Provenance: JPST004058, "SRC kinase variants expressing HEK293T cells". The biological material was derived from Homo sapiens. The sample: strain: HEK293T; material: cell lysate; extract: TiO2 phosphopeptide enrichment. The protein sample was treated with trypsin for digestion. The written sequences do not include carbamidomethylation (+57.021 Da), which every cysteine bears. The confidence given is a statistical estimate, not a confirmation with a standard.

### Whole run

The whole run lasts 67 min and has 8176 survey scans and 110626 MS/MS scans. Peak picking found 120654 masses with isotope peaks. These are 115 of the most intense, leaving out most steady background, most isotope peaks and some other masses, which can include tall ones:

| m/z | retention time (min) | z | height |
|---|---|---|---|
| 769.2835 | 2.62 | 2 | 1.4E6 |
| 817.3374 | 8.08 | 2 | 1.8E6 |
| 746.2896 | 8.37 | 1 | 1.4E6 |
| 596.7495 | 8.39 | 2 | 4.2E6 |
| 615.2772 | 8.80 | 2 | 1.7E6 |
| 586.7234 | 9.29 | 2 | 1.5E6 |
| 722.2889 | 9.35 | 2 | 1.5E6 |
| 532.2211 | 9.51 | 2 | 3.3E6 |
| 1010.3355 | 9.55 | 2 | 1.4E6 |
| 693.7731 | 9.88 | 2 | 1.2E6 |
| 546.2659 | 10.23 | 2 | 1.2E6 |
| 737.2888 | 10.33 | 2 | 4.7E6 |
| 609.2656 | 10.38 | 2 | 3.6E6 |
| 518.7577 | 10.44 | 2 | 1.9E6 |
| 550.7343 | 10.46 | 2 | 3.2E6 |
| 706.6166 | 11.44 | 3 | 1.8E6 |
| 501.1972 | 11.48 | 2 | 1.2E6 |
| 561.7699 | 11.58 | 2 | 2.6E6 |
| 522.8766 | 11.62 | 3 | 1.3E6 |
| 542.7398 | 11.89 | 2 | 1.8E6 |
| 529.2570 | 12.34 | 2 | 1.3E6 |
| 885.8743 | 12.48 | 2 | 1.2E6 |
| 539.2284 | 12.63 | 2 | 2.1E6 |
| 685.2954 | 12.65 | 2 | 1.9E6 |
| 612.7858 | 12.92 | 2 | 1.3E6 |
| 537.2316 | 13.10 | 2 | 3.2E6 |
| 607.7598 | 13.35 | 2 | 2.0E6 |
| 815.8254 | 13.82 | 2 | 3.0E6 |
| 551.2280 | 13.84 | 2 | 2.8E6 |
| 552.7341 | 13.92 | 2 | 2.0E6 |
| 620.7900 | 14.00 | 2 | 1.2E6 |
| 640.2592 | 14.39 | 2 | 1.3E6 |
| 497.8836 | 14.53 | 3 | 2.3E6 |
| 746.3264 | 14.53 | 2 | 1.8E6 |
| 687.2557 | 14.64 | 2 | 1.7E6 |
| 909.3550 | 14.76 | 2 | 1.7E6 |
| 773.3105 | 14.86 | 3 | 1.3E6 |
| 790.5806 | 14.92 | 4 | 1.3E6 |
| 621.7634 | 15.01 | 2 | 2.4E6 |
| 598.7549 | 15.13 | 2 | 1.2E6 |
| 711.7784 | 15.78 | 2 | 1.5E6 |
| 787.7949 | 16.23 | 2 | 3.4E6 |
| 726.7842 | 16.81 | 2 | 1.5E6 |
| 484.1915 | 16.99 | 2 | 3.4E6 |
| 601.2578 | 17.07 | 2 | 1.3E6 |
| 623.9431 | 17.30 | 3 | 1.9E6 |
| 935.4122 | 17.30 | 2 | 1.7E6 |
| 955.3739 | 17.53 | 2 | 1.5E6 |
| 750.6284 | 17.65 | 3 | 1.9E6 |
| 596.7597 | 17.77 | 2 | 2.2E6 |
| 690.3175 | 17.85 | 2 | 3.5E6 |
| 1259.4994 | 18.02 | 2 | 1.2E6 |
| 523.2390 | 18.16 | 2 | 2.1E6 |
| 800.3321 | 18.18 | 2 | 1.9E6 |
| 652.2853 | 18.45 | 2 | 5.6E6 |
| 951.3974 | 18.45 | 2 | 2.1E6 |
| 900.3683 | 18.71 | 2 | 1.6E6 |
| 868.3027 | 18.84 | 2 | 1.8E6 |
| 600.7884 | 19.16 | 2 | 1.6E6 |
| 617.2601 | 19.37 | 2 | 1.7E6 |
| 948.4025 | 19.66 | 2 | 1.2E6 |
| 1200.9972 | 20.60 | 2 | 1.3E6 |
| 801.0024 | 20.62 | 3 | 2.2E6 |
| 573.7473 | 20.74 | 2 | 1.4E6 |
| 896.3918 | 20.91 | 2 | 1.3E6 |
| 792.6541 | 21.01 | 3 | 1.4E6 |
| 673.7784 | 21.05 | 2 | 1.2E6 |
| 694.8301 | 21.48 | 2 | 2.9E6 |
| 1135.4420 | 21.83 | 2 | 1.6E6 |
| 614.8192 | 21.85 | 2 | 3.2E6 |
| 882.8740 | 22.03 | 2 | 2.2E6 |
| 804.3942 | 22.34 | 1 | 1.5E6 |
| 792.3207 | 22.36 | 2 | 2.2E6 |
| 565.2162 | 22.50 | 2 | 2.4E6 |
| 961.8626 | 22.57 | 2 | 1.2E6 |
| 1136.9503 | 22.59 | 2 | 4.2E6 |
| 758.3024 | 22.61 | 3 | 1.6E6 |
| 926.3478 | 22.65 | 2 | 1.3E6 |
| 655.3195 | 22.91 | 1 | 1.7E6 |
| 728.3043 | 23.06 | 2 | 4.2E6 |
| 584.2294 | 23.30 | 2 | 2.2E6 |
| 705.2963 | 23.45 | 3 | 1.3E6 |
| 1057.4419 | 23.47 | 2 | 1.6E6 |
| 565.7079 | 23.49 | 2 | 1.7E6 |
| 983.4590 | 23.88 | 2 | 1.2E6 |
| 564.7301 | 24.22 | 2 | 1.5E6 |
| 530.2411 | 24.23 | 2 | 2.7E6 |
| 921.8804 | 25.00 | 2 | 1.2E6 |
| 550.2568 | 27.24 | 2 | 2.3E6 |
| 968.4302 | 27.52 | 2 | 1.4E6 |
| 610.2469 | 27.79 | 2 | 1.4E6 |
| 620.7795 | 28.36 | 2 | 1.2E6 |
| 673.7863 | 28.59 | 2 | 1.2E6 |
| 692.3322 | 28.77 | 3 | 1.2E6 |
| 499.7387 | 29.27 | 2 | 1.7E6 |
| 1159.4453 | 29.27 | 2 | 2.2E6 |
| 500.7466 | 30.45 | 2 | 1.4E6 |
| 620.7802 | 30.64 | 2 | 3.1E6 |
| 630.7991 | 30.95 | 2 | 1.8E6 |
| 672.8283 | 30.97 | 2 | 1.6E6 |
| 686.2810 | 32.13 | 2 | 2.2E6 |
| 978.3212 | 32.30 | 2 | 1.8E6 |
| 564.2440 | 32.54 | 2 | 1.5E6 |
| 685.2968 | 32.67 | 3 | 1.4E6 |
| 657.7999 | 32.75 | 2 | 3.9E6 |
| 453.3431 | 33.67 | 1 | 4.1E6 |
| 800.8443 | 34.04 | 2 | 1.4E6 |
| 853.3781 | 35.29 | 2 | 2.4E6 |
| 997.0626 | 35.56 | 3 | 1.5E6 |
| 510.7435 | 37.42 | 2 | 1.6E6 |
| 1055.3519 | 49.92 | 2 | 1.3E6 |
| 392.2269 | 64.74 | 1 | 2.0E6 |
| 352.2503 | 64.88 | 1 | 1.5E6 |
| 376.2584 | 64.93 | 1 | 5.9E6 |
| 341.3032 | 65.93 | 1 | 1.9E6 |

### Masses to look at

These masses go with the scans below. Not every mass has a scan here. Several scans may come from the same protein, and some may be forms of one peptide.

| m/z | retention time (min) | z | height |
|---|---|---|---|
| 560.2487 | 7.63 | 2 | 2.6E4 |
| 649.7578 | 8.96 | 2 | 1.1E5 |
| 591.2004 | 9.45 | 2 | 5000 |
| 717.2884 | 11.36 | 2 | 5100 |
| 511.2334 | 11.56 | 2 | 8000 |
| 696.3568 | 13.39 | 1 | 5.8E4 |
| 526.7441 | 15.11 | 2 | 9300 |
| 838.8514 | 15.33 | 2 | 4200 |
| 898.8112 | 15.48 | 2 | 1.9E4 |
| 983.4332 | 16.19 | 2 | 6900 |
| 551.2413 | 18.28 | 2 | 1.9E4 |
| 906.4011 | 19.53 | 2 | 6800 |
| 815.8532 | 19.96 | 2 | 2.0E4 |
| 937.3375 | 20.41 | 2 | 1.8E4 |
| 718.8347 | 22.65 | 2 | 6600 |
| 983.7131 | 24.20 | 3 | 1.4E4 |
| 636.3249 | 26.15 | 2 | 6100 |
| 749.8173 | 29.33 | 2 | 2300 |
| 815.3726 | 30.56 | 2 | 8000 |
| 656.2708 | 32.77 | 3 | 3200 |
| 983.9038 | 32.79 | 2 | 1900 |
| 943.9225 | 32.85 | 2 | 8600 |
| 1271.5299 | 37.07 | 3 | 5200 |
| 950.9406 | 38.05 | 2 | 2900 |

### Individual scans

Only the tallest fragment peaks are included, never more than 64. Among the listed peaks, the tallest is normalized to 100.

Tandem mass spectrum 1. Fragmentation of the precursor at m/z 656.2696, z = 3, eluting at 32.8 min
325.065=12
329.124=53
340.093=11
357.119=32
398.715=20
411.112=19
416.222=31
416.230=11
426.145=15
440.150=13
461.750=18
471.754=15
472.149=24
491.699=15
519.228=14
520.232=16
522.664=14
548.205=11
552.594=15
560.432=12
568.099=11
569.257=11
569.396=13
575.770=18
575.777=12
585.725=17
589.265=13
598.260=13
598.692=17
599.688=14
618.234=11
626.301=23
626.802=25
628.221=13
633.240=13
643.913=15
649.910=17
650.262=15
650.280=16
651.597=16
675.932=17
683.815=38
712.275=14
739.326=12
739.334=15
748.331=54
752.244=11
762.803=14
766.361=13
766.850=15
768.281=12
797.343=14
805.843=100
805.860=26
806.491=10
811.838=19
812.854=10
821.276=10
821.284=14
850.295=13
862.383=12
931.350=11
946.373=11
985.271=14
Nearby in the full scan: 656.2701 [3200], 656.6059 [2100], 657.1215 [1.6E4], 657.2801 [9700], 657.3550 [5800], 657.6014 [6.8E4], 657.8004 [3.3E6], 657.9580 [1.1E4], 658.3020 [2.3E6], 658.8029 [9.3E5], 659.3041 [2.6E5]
Peak identities:
329.12,a2
357.12,b2
416.22,y4
472.15,b3
519.23,y8^2
575.78,y9^2
626.30,y10^2
626.80,y10^2 iso1
650.26,precursor-18^3
683.82,y11^2
712.28,b10^2
739.33,y12-18^2
748.33,y12^2
797.34,y13-17^2
805.84,y13^2
862.38,y14^2
Match: Y[Phospho]LDEDTIY[Phospho]HLQPSGR, 99%
Protein: S-adenosylmethionine synthase isoform type-2 (MAT2A, P31153)

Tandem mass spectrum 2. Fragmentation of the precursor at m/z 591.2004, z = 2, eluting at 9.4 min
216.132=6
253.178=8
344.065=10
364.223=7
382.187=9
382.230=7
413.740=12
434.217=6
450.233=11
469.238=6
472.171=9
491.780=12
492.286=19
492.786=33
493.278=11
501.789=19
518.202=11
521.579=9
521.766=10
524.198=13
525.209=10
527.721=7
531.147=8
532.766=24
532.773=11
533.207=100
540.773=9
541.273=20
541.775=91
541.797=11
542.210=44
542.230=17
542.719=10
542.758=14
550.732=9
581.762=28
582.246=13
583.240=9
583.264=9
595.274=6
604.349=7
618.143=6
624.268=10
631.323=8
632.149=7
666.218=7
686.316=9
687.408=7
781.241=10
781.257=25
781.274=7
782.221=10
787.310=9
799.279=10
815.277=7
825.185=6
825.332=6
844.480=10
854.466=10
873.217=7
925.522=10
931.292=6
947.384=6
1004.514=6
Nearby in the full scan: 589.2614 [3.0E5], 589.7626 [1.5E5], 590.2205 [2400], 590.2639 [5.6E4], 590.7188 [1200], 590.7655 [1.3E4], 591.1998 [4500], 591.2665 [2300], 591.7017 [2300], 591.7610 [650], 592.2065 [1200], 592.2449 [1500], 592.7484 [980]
Peak identities:
216.13,y2-98
542.21,precursor-98^2
666.22,b5
781.26,b6
Match: HIGY[Phospho]DDSS[Phospho]K, 65%; HIGY[Phospho]DDS[Phospho]SK, 25%
Same sequence; the site is what is uncertain.
Protein: S-adenosylmethionine synthase isoform type-2 (MAT2A, P31153)

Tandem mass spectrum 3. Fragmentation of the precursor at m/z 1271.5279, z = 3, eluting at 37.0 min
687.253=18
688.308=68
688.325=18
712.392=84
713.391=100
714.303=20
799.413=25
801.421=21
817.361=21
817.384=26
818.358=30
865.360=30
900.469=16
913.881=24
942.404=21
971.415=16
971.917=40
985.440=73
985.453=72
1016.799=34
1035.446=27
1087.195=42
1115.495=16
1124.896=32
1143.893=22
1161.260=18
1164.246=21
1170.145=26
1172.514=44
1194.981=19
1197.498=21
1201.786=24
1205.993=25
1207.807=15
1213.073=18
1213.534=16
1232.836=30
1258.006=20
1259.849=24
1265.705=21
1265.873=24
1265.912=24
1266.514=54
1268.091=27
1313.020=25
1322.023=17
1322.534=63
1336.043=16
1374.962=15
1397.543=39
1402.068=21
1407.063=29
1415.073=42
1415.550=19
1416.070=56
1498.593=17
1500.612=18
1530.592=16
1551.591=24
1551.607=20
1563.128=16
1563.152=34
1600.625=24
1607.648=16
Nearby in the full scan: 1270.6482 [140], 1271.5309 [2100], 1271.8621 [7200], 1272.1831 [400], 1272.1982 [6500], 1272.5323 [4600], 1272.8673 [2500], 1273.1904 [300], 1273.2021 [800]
Peak identities:
688.31,y6
712.39,b6
799.41,b7
817.36,y7
900.47,b8
985.45,y9
1197.50,y24-17^2
1205.99,y24^2
1265.87,precursor-17^3
1498.59,y28-18^2
1500.61,b12-17
1607.65,y30^2
Match: QLEDILSTY[Phospho]CVDNNQGGPGEDGAQGEPAEPEDAEK, 60%; anything else, 40%
Protein: Alpha-taxilin (TXLNA, P40222), if the peptide is right

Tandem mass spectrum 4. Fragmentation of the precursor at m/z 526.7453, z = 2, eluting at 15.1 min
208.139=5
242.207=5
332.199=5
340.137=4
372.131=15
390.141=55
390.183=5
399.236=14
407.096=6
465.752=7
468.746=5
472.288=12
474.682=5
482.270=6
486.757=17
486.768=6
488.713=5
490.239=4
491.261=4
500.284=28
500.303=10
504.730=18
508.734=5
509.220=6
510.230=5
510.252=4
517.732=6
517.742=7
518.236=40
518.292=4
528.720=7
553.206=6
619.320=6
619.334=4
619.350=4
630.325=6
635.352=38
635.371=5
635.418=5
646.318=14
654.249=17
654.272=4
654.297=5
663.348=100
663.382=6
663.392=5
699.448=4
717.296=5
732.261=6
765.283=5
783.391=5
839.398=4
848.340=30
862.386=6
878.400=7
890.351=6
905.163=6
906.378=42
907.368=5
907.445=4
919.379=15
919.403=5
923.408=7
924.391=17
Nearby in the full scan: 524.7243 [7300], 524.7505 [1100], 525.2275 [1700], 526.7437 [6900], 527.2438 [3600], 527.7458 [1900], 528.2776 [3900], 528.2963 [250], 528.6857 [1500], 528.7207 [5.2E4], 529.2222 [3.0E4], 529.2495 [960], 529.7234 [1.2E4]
Peak identities:
372.13,y2-18
390.14,y2
399.24,b3
472.29,a4
482.27,b4-18
500.28,b4
517.74,precursor-18^2
518.24,precursor-17^2
553.21,y3
635.35,a5
646.32,b5-17
654.25,y4
663.35,b5
765.28,y5-18
906.38,b6
Match: RLETYY[Phospho]K, 95%
Protein: Adenylate kinase isoenzyme 1 (AK1, P00568)

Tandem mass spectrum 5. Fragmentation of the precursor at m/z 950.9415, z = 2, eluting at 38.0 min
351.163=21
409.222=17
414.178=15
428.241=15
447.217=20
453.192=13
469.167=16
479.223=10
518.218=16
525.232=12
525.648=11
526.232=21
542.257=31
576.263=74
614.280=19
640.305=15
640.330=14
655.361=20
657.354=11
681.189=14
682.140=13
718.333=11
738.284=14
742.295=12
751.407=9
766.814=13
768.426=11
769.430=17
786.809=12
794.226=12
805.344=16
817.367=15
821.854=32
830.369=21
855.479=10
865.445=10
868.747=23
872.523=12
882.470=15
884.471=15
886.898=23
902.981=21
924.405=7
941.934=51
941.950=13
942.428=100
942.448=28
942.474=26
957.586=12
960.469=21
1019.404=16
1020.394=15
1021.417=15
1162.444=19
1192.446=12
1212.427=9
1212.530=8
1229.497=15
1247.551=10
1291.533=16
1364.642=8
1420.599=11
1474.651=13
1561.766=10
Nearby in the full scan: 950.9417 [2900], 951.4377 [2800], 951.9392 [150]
Peak identities:
409.22,b4-18
447.22,y4
525.23,b5-17
542.26,b5
576.26,y5
751.41,b7-17
768.43,b7
821.85,y14-17^2
830.37,y14^2
865.45,b8-17
882.47,b8
886.90,y15^2
941.93,precursor-18^2
942.43,precursor-17^2
1019.40,y8
1212.53,b10
1229.50,y10-17
1474.65,y12
Match: QLGQDLLNSY[Phospho]IENEGK, 95%
Protein: Heat shock 70 kDa protein 4L (HSPA4L, O95757)

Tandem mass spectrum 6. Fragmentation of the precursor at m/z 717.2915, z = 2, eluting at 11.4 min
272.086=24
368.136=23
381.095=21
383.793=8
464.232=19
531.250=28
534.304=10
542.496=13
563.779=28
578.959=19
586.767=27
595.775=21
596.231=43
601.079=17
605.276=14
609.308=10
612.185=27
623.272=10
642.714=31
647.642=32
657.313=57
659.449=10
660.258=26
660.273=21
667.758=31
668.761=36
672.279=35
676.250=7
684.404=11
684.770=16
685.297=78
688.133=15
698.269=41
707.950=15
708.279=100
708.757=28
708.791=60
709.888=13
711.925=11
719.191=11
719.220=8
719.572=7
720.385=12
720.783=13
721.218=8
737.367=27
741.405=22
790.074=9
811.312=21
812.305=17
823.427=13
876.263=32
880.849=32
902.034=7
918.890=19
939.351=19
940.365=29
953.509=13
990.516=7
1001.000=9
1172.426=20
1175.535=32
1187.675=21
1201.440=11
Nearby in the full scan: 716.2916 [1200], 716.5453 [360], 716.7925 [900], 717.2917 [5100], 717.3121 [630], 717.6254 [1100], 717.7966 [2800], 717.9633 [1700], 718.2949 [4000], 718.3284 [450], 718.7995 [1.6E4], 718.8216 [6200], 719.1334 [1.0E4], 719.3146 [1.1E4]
Peak identities:
381.10,b2
563.78,y10-64^2
586.77,y10-18^2
595.78,y10^2
605.28,y5-18
623.27,y5
708.28,precursor-18^2
708.79,precursor-17^2
811.31,b6
939.35,b7
Match: Y[Phospho]HTESLQNM[Oxidation]SK, 65%; YHT[Phospho]ESLQNM[Oxidation]SK, 15%; YHTES[Phospho]LQNM[Oxidation]SK, 5%
Same sequence; the site is what is uncertain.
Protein: Protein HEXIM1 (HEXIM1, O94992)

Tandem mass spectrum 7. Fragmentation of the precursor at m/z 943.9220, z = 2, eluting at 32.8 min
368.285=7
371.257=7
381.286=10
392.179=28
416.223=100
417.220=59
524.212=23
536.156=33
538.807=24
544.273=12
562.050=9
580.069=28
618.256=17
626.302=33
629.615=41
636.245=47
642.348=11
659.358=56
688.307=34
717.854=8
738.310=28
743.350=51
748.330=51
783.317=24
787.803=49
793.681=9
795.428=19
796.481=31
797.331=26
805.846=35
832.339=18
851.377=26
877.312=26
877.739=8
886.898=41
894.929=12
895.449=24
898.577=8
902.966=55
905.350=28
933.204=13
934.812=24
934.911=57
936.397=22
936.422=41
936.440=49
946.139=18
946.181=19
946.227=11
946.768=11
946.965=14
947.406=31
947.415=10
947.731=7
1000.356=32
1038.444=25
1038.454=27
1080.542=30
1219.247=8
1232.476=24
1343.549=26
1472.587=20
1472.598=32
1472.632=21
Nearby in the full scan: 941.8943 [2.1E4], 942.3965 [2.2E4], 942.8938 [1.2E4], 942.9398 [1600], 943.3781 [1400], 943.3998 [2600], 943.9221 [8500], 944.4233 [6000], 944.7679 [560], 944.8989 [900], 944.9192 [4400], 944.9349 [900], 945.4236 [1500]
Relative to scan 1, this peptide measures about 79.96 Da lighter. Shared peaks include that scan's y4, y10^2, y12^2 and y13^2.
Peak identities:
392.18,b3
416.22,y4
544.27,y5
626.30,y10^2
636.25,b5
748.33,y12^2
797.33,y13-17^2
805.85,y13^2
894.93,precursor-98^2
934.91,precursor-18^2
1343.55,b10
Match: YLDEDTIY[Phospho]HLQPSGR, 80%; YLDEDT[Phospho]IYHLQPSGR, 10%
Same sequence; the site is what is uncertain.
Protein: S-adenosylmethionine synthase isoform type-2 (MAT2A, P31153)

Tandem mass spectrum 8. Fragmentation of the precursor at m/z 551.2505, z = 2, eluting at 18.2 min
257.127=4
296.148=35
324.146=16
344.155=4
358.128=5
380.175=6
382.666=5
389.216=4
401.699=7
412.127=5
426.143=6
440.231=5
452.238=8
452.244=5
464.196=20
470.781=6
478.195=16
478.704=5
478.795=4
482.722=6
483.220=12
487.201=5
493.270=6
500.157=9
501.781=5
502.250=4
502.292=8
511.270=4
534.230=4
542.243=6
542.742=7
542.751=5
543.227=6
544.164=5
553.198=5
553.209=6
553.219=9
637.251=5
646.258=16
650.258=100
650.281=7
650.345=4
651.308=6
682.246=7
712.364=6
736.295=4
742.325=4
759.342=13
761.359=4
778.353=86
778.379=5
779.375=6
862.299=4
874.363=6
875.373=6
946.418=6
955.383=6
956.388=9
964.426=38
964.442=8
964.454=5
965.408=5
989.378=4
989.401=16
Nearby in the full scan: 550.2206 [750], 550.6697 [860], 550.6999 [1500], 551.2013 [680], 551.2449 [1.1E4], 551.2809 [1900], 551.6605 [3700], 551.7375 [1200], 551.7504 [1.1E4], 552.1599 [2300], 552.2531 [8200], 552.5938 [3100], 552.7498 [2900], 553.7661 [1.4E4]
Peak identities:
296.15,a2
324.15,b2
389.22,int(KPY)
452.24,b3
478.20,b6^2
482.72,y6^2
542.24,precursor-18^2
542.74,precursor-17^2
553.21,y3
650.26,y4
712.36,b5
778.35,y5
955.38,b6
964.43,y6
Match: HWKPYY[Phospho]K, 95%; HWKPY[Phospho]YK, 5%
Same sequence; the site is what is uncertain.
Protein: Protein HEXIM1 (HEXIM1, O94992)

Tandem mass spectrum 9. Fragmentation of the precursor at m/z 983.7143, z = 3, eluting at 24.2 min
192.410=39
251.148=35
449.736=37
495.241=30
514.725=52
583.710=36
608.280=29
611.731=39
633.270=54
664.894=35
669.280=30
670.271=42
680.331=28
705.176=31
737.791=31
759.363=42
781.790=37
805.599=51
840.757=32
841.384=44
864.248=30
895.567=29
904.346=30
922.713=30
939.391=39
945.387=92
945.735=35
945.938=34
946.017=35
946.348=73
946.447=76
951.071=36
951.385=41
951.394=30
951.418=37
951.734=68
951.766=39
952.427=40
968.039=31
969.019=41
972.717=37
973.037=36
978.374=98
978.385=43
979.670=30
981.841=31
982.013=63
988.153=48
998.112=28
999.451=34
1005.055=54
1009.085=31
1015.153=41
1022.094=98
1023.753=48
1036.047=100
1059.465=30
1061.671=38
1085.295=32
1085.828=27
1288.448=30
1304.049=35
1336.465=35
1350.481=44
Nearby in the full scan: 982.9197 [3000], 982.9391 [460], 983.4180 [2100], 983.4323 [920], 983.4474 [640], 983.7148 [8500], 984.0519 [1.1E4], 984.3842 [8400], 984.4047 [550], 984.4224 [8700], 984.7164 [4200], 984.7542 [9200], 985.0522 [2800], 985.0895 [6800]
Peak identities: no assignments
Match: not identified

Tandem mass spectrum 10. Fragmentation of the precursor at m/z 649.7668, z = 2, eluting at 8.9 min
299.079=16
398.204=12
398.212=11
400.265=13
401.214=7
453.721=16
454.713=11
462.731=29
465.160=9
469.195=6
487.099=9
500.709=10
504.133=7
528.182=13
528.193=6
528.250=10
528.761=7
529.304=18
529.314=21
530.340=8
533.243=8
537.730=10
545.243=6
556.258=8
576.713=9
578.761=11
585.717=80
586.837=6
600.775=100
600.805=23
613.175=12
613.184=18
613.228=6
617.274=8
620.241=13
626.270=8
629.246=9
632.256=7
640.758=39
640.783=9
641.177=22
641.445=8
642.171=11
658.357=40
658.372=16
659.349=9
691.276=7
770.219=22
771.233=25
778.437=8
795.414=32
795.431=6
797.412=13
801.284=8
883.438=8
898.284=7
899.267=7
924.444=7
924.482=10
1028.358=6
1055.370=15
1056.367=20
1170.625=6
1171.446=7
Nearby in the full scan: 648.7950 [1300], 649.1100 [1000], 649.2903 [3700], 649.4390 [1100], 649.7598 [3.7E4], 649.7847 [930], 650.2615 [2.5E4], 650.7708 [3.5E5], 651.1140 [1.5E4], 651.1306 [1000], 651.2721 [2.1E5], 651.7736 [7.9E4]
Peak identities:
398.21,y6^2
400.27,y3
453.72,y7-18^2
462.73,y7^2
528.18,b7^2
528.25,y8^2
529.31,y4
576.71,b8^2
600.78,precursor-98^2
613.18,a4
640.76,precursor-18^2
641.18,b4
658.36,y5
770.22,b5
795.41,y6
899.27,b6
924.44,y7
1055.37,b7
Match: Y[Phospho]MEHEERPK, 99%
Protein: Heat shock 70 kDa protein 4L (HSPA4L, O95757)

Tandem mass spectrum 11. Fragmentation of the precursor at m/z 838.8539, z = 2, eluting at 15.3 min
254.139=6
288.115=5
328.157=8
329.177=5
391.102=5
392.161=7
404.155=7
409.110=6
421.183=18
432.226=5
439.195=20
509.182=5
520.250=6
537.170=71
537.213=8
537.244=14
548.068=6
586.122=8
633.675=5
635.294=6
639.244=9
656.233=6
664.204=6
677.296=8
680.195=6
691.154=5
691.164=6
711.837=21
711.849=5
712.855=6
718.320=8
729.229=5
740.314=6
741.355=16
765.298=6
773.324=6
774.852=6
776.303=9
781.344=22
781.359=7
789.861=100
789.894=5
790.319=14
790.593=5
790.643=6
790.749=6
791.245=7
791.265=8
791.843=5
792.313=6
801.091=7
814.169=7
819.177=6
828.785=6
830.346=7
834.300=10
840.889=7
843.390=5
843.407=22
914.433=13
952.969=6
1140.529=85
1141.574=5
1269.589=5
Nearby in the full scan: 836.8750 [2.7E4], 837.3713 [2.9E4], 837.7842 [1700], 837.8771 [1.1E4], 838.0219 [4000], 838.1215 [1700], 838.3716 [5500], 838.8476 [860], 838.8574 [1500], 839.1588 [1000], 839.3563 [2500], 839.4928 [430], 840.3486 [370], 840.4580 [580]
Peak identities:
391.10,b4-18
409.11,b4
432.23,y3
439.20,b5-98
537.17,b5
711.84,y14^2
789.86,precursor-98^2
830.35,precursor-17^2
834.30,b8
843.39,y8
914.43,y9
1140.53,y11
Match: SS[Phospho]PGQPEAGPEGAQER, 60%; S[Phospho]SPGQPEAGPEGAQER, 10%; anything else, 30%
Same sequence; the site is what is uncertain.
Protein: Alpha-taxilin (TXLNA, P40222), if the peptide is right

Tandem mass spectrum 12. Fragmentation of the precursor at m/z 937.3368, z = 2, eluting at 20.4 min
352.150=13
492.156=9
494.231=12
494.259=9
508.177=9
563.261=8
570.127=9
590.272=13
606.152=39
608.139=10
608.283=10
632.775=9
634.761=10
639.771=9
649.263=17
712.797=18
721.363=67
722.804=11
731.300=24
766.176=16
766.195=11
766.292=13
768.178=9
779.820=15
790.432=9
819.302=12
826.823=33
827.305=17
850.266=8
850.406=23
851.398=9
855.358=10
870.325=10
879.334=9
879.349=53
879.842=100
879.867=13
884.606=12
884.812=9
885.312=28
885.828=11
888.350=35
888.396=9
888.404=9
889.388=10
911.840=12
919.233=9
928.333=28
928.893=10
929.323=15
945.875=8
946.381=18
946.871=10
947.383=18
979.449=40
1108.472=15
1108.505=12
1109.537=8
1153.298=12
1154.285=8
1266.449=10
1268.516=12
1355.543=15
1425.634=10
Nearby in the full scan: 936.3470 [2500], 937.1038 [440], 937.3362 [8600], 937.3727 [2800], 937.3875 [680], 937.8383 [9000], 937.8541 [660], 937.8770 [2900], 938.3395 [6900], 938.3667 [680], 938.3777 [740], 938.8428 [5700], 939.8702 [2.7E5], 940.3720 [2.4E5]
Peak identities:
494.23,b4
508.18,y5-98
590.27,b5-18
606.15,y5
608.28,b5
634.76,b10^2
712.80,b12-98^2
721.36,b6
766.18,y6
827.31,b13^2
850.41,b7
884.81,b14^2
888.35,precursor-98^2
928.33,precursor-18^2
979.45,b8
1108.51,b9
1153.30,y9
1268.52,b10
1355.54,b11
Match: IDHQNIEEECSS[Phospho]MDS, 80%; IDHQNIEEECS[Phospho]SMDS, 15%
Same sequence; the site is what is uncertain.
Protein: WD repeat-containing protein 26 (WDR26, Q9H7D7)

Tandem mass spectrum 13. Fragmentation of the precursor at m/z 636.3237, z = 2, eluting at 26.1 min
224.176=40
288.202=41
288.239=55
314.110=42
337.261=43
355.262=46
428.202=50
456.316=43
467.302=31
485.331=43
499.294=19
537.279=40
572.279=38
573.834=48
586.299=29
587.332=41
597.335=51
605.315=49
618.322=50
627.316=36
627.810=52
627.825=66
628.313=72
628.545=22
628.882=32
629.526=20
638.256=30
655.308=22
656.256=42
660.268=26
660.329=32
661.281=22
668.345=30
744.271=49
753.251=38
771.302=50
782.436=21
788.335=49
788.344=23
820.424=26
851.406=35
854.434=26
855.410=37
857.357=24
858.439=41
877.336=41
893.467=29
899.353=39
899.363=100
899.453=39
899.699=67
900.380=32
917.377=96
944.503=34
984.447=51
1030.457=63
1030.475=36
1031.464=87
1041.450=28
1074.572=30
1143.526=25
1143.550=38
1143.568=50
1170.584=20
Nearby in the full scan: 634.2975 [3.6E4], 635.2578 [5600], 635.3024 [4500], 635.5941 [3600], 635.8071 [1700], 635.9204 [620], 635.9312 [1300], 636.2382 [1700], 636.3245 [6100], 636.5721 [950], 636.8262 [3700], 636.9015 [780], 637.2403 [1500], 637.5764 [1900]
Peak identities:
224.18,b2-18
288.20,y2
337.26,b3-18
428.20,b6^2
572.28,y8^2
587.33,precursor-98^2
627.32,precursor-18^2
627.81,precursor-17^2
628.31,precursor-17^2 iso1
660.27,y4
771.30,y5-17
788.34,y5
855.41,b6
899.36,y6-18
917.38,y6
984.45,b7
1030.46,y7
1143.55,y8
Match: KLIEQY[Phospho]ELR, 99%
Protein: Alpha-taxilin (TXLNA, P40222)

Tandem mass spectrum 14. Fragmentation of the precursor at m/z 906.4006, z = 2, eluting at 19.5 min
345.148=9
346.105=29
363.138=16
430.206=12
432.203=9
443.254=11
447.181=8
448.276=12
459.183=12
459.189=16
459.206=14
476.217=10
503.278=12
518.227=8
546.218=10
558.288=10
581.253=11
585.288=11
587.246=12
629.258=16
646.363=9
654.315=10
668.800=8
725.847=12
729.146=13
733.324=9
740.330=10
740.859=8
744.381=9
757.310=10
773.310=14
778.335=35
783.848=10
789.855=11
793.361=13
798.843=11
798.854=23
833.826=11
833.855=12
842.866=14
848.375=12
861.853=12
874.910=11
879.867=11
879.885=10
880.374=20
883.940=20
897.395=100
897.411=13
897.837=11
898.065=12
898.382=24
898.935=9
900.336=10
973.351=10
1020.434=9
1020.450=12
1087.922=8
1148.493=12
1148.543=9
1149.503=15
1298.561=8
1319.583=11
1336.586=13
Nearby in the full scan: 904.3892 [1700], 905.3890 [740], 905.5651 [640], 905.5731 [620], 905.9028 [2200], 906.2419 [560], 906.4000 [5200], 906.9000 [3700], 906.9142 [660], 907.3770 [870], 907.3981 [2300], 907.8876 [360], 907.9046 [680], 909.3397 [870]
Peak identities:
346.11,b3-17
363.14,b3
448.28,y4
459.19,b4-17
476.22,b4
546.22,b5-17
668.80,y11^2
778.34,y6
789.86,y13-18^2
798.85,y13^2
833.86,y14-17^2
897.40,precursor-18^2
1020.43,y8
1148.49,y9
1149.50,y9 iso1
1336.59,y11
Match: QSM[Oxidation]ISTQNQY[Phospho]STLSK, 80%; QSM[Oxidation]ISTQNQYS[Phospho]TLSK, 15%
Same sequence; the site is what is uncertain.
Protein: Serine/threonine-protein kinase N2 (PKN2, Q16513)

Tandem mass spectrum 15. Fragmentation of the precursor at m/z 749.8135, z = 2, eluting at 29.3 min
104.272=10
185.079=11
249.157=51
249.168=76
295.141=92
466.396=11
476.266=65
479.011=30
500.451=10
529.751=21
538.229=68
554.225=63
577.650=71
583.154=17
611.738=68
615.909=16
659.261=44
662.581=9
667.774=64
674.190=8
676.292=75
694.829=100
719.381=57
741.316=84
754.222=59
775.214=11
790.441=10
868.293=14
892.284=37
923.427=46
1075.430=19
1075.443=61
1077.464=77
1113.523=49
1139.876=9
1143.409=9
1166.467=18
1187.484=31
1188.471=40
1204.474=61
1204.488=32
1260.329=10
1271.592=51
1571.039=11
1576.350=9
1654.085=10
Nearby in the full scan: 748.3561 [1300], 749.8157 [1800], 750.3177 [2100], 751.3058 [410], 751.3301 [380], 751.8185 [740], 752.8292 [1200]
Peak identities:
295.14,b2
476.27,y4
538.23,b4
667.77,y10-17^2
676.29,y10^2
741.32,precursor-17^2
1075.44,y8
1187.48,y9-17
1204.49,y9
Match: FFENY[Phospho]NQSLEK, 99%
Protein: Superkiller complex protein 3 (SKIC3, Q6PGP7)

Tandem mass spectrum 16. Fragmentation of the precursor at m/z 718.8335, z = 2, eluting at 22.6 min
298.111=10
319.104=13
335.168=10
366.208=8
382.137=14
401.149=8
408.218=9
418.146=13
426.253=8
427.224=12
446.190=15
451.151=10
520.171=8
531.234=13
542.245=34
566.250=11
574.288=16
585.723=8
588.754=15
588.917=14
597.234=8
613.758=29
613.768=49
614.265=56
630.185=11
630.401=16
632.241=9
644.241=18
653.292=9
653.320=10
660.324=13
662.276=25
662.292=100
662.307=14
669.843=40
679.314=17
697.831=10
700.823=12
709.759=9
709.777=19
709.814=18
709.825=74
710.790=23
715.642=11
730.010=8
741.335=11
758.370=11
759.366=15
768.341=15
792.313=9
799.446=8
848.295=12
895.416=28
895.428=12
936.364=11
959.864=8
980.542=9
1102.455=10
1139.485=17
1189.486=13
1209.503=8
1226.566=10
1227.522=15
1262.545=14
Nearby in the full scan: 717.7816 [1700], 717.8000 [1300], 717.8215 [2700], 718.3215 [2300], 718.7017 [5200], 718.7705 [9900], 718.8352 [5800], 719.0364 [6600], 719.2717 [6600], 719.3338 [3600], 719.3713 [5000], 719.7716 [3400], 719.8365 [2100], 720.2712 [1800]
Peak identities:
382.14,int(EDH)
418.15,y2
427.22,b4
531.23,y3
542.25,b5
613.77,y9^2
614.27,y9^2 iso1
653.29,y10-18^2
662.29,y10^2
669.84,precursor-98^2
679.31,b6
709.83,precursor-18^2
741.34,y5-17
758.37,y5
895.42,y6
1139.49,y8
1209.50,y9-17
1262.55,b10
Match: IPSEDHQVLY[Phospho]R, 99%
Protein: Superkiller complex protein 3 (SKIC3, Q6PGP7)

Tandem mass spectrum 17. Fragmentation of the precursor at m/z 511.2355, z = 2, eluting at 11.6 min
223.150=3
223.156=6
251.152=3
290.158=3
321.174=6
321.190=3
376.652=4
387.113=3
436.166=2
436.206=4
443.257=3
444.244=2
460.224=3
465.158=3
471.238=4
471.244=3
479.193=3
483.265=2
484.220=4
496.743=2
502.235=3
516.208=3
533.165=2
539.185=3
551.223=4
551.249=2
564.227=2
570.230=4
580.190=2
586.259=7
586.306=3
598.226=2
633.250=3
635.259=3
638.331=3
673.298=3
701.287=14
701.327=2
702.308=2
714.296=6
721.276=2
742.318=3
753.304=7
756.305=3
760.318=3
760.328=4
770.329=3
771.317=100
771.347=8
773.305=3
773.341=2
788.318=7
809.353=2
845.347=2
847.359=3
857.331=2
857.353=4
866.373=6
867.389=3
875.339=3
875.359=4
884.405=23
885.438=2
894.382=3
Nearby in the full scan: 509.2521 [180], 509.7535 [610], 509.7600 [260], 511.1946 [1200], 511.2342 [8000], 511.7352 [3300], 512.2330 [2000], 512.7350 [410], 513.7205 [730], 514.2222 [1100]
Peak identities:
223.16,a2
251.15,b2
290.16,b3-18
321.17,y3
436.21,y4
471.24,b4
502.24,precursor-18^2
551.22,y5
586.26,b5
673.30,a6
701.29,b6
714.30,y6
753.30,y7-18
760.33,a7
771.32,y7
788.32,b7
847.36,a8
857.35,b8-18
866.37,y8-18
867.39,y8-17
875.36,b8
884.41,y8
Match: HIGYDDSSK, 99%
Protein: S-adenosylmethionine synthase isoform type-2 (MAT2A, P31153)

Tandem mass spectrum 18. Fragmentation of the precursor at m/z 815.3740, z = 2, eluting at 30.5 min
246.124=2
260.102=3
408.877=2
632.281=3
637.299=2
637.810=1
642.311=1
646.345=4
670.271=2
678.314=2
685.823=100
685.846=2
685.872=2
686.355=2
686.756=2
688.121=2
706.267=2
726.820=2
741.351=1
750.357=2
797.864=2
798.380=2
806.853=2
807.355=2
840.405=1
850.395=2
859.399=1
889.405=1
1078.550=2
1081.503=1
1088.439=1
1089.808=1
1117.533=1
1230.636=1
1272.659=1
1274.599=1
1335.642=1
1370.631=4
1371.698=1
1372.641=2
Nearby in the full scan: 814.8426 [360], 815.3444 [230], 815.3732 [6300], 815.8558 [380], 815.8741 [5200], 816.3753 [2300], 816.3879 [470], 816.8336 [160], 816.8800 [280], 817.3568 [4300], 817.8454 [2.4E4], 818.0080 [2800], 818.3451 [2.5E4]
Peak identities:
260.10,b2
632.28,y4
637.30,y10^2
642.31,int(PTESQV)
685.82,y11^2
741.35,y12-17^2
806.85,precursor-17^2
807.36,precursor-17^2 iso1
859.40,y6
1078.55,y9-98
1081.50,b10-98
1272.66,y11-98
1370.63,y11
Match: MQPPTESQVT[Phospho]YLR, 90%; MQPPTESQVTY[Phospho]LR, 5%
Same sequence; the site is what is uncertain.
Protein: Probable ATP-dependent RNA helicase DHX37 (DHX37, Q8IY37)

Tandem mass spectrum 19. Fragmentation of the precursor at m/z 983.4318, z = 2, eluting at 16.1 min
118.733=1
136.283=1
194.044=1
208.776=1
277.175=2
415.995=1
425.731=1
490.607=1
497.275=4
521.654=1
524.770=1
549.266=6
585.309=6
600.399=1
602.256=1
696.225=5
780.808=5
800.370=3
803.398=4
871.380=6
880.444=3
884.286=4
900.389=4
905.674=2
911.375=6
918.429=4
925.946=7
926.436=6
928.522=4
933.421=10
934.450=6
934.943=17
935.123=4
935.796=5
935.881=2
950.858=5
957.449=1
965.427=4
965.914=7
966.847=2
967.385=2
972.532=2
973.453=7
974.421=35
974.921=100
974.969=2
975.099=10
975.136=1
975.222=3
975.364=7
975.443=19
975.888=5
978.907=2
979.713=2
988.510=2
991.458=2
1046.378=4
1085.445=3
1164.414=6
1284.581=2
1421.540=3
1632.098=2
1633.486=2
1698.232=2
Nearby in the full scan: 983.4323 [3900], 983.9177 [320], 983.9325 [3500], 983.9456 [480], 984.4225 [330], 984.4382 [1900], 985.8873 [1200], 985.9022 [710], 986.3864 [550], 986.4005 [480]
Peak identities:
497.28,b5
803.40,y6
918.43,y7
934.45,precursor-98^2
974.42,precursor-18^2
974.92,precursor-17^2
1085.45,y8
1284.58,y11-98
1421.54,b13
Match: QPTVASPAES[Phospho]DEENRQK, 75%; QPTVAS[Phospho]PAESDEENRQK, 10%
Same sequence; the site is what is uncertain.
Protein: DNA-binding protein SATB1 (SATB1, Q01826)

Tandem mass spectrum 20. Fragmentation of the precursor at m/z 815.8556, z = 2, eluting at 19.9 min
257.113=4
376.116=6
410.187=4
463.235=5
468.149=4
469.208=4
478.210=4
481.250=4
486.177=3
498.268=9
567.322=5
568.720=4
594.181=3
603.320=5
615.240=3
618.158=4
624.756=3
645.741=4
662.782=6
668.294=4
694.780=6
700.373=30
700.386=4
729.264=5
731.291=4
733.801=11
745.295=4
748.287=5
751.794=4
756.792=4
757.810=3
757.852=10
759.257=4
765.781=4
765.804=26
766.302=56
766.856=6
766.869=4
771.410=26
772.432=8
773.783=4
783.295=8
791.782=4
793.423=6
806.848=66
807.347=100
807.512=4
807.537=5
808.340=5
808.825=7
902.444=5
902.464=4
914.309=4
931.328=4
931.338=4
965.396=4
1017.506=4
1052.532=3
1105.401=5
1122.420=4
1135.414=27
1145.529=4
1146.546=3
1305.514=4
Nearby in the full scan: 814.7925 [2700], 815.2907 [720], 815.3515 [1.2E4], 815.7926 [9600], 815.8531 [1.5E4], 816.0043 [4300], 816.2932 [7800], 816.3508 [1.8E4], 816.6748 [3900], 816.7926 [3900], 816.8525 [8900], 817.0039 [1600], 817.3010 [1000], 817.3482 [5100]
Peak identities:
468.15,b3-18
603.32,y5
618.16,int(Y[Phospho]ENM)
694.78,y11^2
700.37,y6
766.86,precursor-98^2
771.41,y7
806.85,precursor-18^2
807.35,precursor-17^2
902.44,y8
914.31,b7-17
931.33,b7
1145.53,y10
Match: EIY[Phospho]ENMAPGENKR, 99%
Protein: 26S proteasome non-ATPase regulatory subunit 2 (PSMD2, Q13200)

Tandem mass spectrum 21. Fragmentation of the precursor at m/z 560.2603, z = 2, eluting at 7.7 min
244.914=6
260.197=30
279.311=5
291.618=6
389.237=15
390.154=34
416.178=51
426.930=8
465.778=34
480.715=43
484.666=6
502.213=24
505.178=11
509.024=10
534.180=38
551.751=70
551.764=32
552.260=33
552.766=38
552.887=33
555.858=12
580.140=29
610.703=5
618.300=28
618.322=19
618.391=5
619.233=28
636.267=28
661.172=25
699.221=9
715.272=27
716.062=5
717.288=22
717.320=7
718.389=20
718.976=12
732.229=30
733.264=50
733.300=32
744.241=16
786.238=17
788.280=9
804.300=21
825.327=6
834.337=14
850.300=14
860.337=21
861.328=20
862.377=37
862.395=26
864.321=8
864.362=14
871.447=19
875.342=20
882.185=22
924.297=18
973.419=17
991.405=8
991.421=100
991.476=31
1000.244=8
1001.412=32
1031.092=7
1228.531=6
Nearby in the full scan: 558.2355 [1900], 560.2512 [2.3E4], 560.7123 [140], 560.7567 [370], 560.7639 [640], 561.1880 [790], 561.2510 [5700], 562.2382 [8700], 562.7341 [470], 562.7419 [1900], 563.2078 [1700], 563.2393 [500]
Peak identities:
260.20,y2
389.24,y3
502.21,b4
551.75,precursor-17^2
618.30,y5
860.34,b7
862.38,y7
973.42,b8
991.42,y8
Match: KEEDNDEIK, 99%
Protein: Cysteine and histidine-rich domain-containing protein 1 (CHORDC1, Q9UHD1)

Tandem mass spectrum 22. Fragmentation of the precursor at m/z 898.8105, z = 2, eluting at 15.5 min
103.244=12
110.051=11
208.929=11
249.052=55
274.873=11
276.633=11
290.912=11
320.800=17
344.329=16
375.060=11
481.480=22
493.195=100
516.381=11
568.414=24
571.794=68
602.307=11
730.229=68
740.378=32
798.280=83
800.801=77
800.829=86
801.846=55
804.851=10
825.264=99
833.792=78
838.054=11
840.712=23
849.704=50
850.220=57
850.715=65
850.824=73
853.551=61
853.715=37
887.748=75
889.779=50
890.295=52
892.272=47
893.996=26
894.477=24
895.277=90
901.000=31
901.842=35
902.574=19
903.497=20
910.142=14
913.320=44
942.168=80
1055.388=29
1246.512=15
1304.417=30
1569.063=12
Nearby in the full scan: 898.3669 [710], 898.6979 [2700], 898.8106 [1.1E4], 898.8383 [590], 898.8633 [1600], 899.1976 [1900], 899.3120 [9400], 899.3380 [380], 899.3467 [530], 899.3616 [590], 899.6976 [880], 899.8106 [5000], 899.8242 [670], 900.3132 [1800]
Peak identities:
493.20,y4
890.30,precursor-17^2
1304.42,b11
Match: DS[Phospho]S[Phospho]QHTKSSGEMEVD, 20%; DSS[Phospho]QHT[Phospho]KSSGEMEVD, 10%; DSSQHTKS[Phospho]S[Phospho]GEMEVD, 5%; DSSQHT[Phospho]KS[Phospho]SGEMEVD, 5%; anything else, 60%
Same sequence; the site is what is uncertain.
Protein: Heat shock 70 kDa protein 4L (HSPA4L, O95757), if the peptide is right

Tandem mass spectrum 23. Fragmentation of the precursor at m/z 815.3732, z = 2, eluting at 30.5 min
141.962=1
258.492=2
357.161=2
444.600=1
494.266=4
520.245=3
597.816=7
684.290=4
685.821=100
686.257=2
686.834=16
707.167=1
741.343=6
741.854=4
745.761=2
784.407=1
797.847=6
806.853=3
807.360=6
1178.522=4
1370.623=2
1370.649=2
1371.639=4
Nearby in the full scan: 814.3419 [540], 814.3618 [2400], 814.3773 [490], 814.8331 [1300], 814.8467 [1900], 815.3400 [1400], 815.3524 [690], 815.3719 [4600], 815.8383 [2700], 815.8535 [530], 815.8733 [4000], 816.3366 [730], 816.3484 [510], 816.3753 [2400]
Peak identities:
357.16,b3
684.29,b6
685.82,y11^2
741.34,y12-17^2
806.85,precursor-17^2
1370.62,y11
Match: MQPPTESQVTY[Phospho]LR, 65%; MQPPTES[Phospho]QVTYLR, 10%; anything else, 25%
Same sequence; the site is what is uncertain.
Protein: Probable ATP-dependent RNA helicase DHX37 (DHX37, Q8IY37), if the peptide is right

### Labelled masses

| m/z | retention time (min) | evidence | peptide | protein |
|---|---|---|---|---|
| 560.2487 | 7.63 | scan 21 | KEEDNDEIK | CHORDC1 |
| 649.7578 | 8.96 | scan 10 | Y[Phospho]MEHEERPK | HSPA4L |
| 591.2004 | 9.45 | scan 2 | HIGY[Phospho]DDSS[Phospho]K (site uncertain) | MAT2A |
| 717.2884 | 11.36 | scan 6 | Y[Phospho]HTESLQNM[Oxidation]SK (site uncertain) | HEXIM1 |
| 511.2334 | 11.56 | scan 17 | HIGYDDSSK | MAT2A |
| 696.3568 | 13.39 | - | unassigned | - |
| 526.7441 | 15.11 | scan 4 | RLETYY[Phospho]K | AK1 |
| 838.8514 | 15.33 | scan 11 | SS[Phospho]PGQPEAGPEGAQER (uncertain) | TXLNA, if the peptide is right |
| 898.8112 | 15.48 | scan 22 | DS[Phospho]S[Phospho]QHTKSSGEMEVD (only a guess) | HSPA4L, if the peptide is right |
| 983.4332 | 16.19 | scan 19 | QPTVASPAES[Phospho]DEENRQK (site uncertain) | SATB1 |
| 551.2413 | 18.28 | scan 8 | HWKPYY[Phospho]K (site uncertain) | HEXIM1 |
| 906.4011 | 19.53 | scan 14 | QSM[Oxidation]ISTQNQY[Phospho]STLSK (site uncertain) | PKN2 |
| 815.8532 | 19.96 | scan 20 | EIY[Phospho]ENMAPGENKR | PSMD2 |
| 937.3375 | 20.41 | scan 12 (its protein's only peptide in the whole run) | IDHQNIEEECSS[Phospho]MDS (site uncertain) | WDR26 (rests on one peptide) |
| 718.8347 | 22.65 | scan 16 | IPSEDHQVLY[Phospho]R | SKIC3 |
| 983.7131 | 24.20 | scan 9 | unassigned | - |
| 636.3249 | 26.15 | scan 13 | KLIEQY[Phospho]ELR | TXLNA |
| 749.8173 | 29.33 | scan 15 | FFENY[Phospho]NQSLEK | SKIC3 |
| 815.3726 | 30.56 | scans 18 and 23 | MQPPTESQVT[Phospho]YLR (site uncertain) | DHX37 |
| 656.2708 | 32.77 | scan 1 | Y[Phospho]LDEDTIY[Phospho]HLQPSGR | MAT2A |
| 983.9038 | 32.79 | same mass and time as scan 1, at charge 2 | Y[Phospho]LDEDTIY[Phospho]HLQPSGR | MAT2A |
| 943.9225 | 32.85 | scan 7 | YLDEDTIY[Phospho]HLQPSGR (site uncertain) | MAT2A |
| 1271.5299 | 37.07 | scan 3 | QLEDILSTY[Phospho]CVDNNQGGPGEDGAQGEPAEPEDAEK (uncertain) | TXLNA, if the peptide is right |
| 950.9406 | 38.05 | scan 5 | QLGQDLLNSY[Phospho]IENEGK | HSPA4L |

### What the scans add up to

- Scans 1, 2, 7 and 17: 2 peptides of S-adenosylmethionine synthase isoform type-2 (MAT2A, P31153). These scans cover residues 89-97 and 235-249 of its 395 residues.
- Scans 5 and 10: 2 peptides of Heat shock 70 kDa protein 4L (HSPA4L, O95757). These scans cover residues 591-606 and 692-700 of its 839 residues. Scan 22 may belong here too.
- Scans 6 and 8: 2 peptides of Protein HEXIM1 (HEXIM1, O94992). These scans cover residues 163-169 and 274-284 of its 359 residues.
- Scans 15 and 16: 2 peptides of Superkiller complex protein 3 (SKIC3, Q6PGP7). These scans cover residues 196-206 and 1316-1326 of its 1564 residues.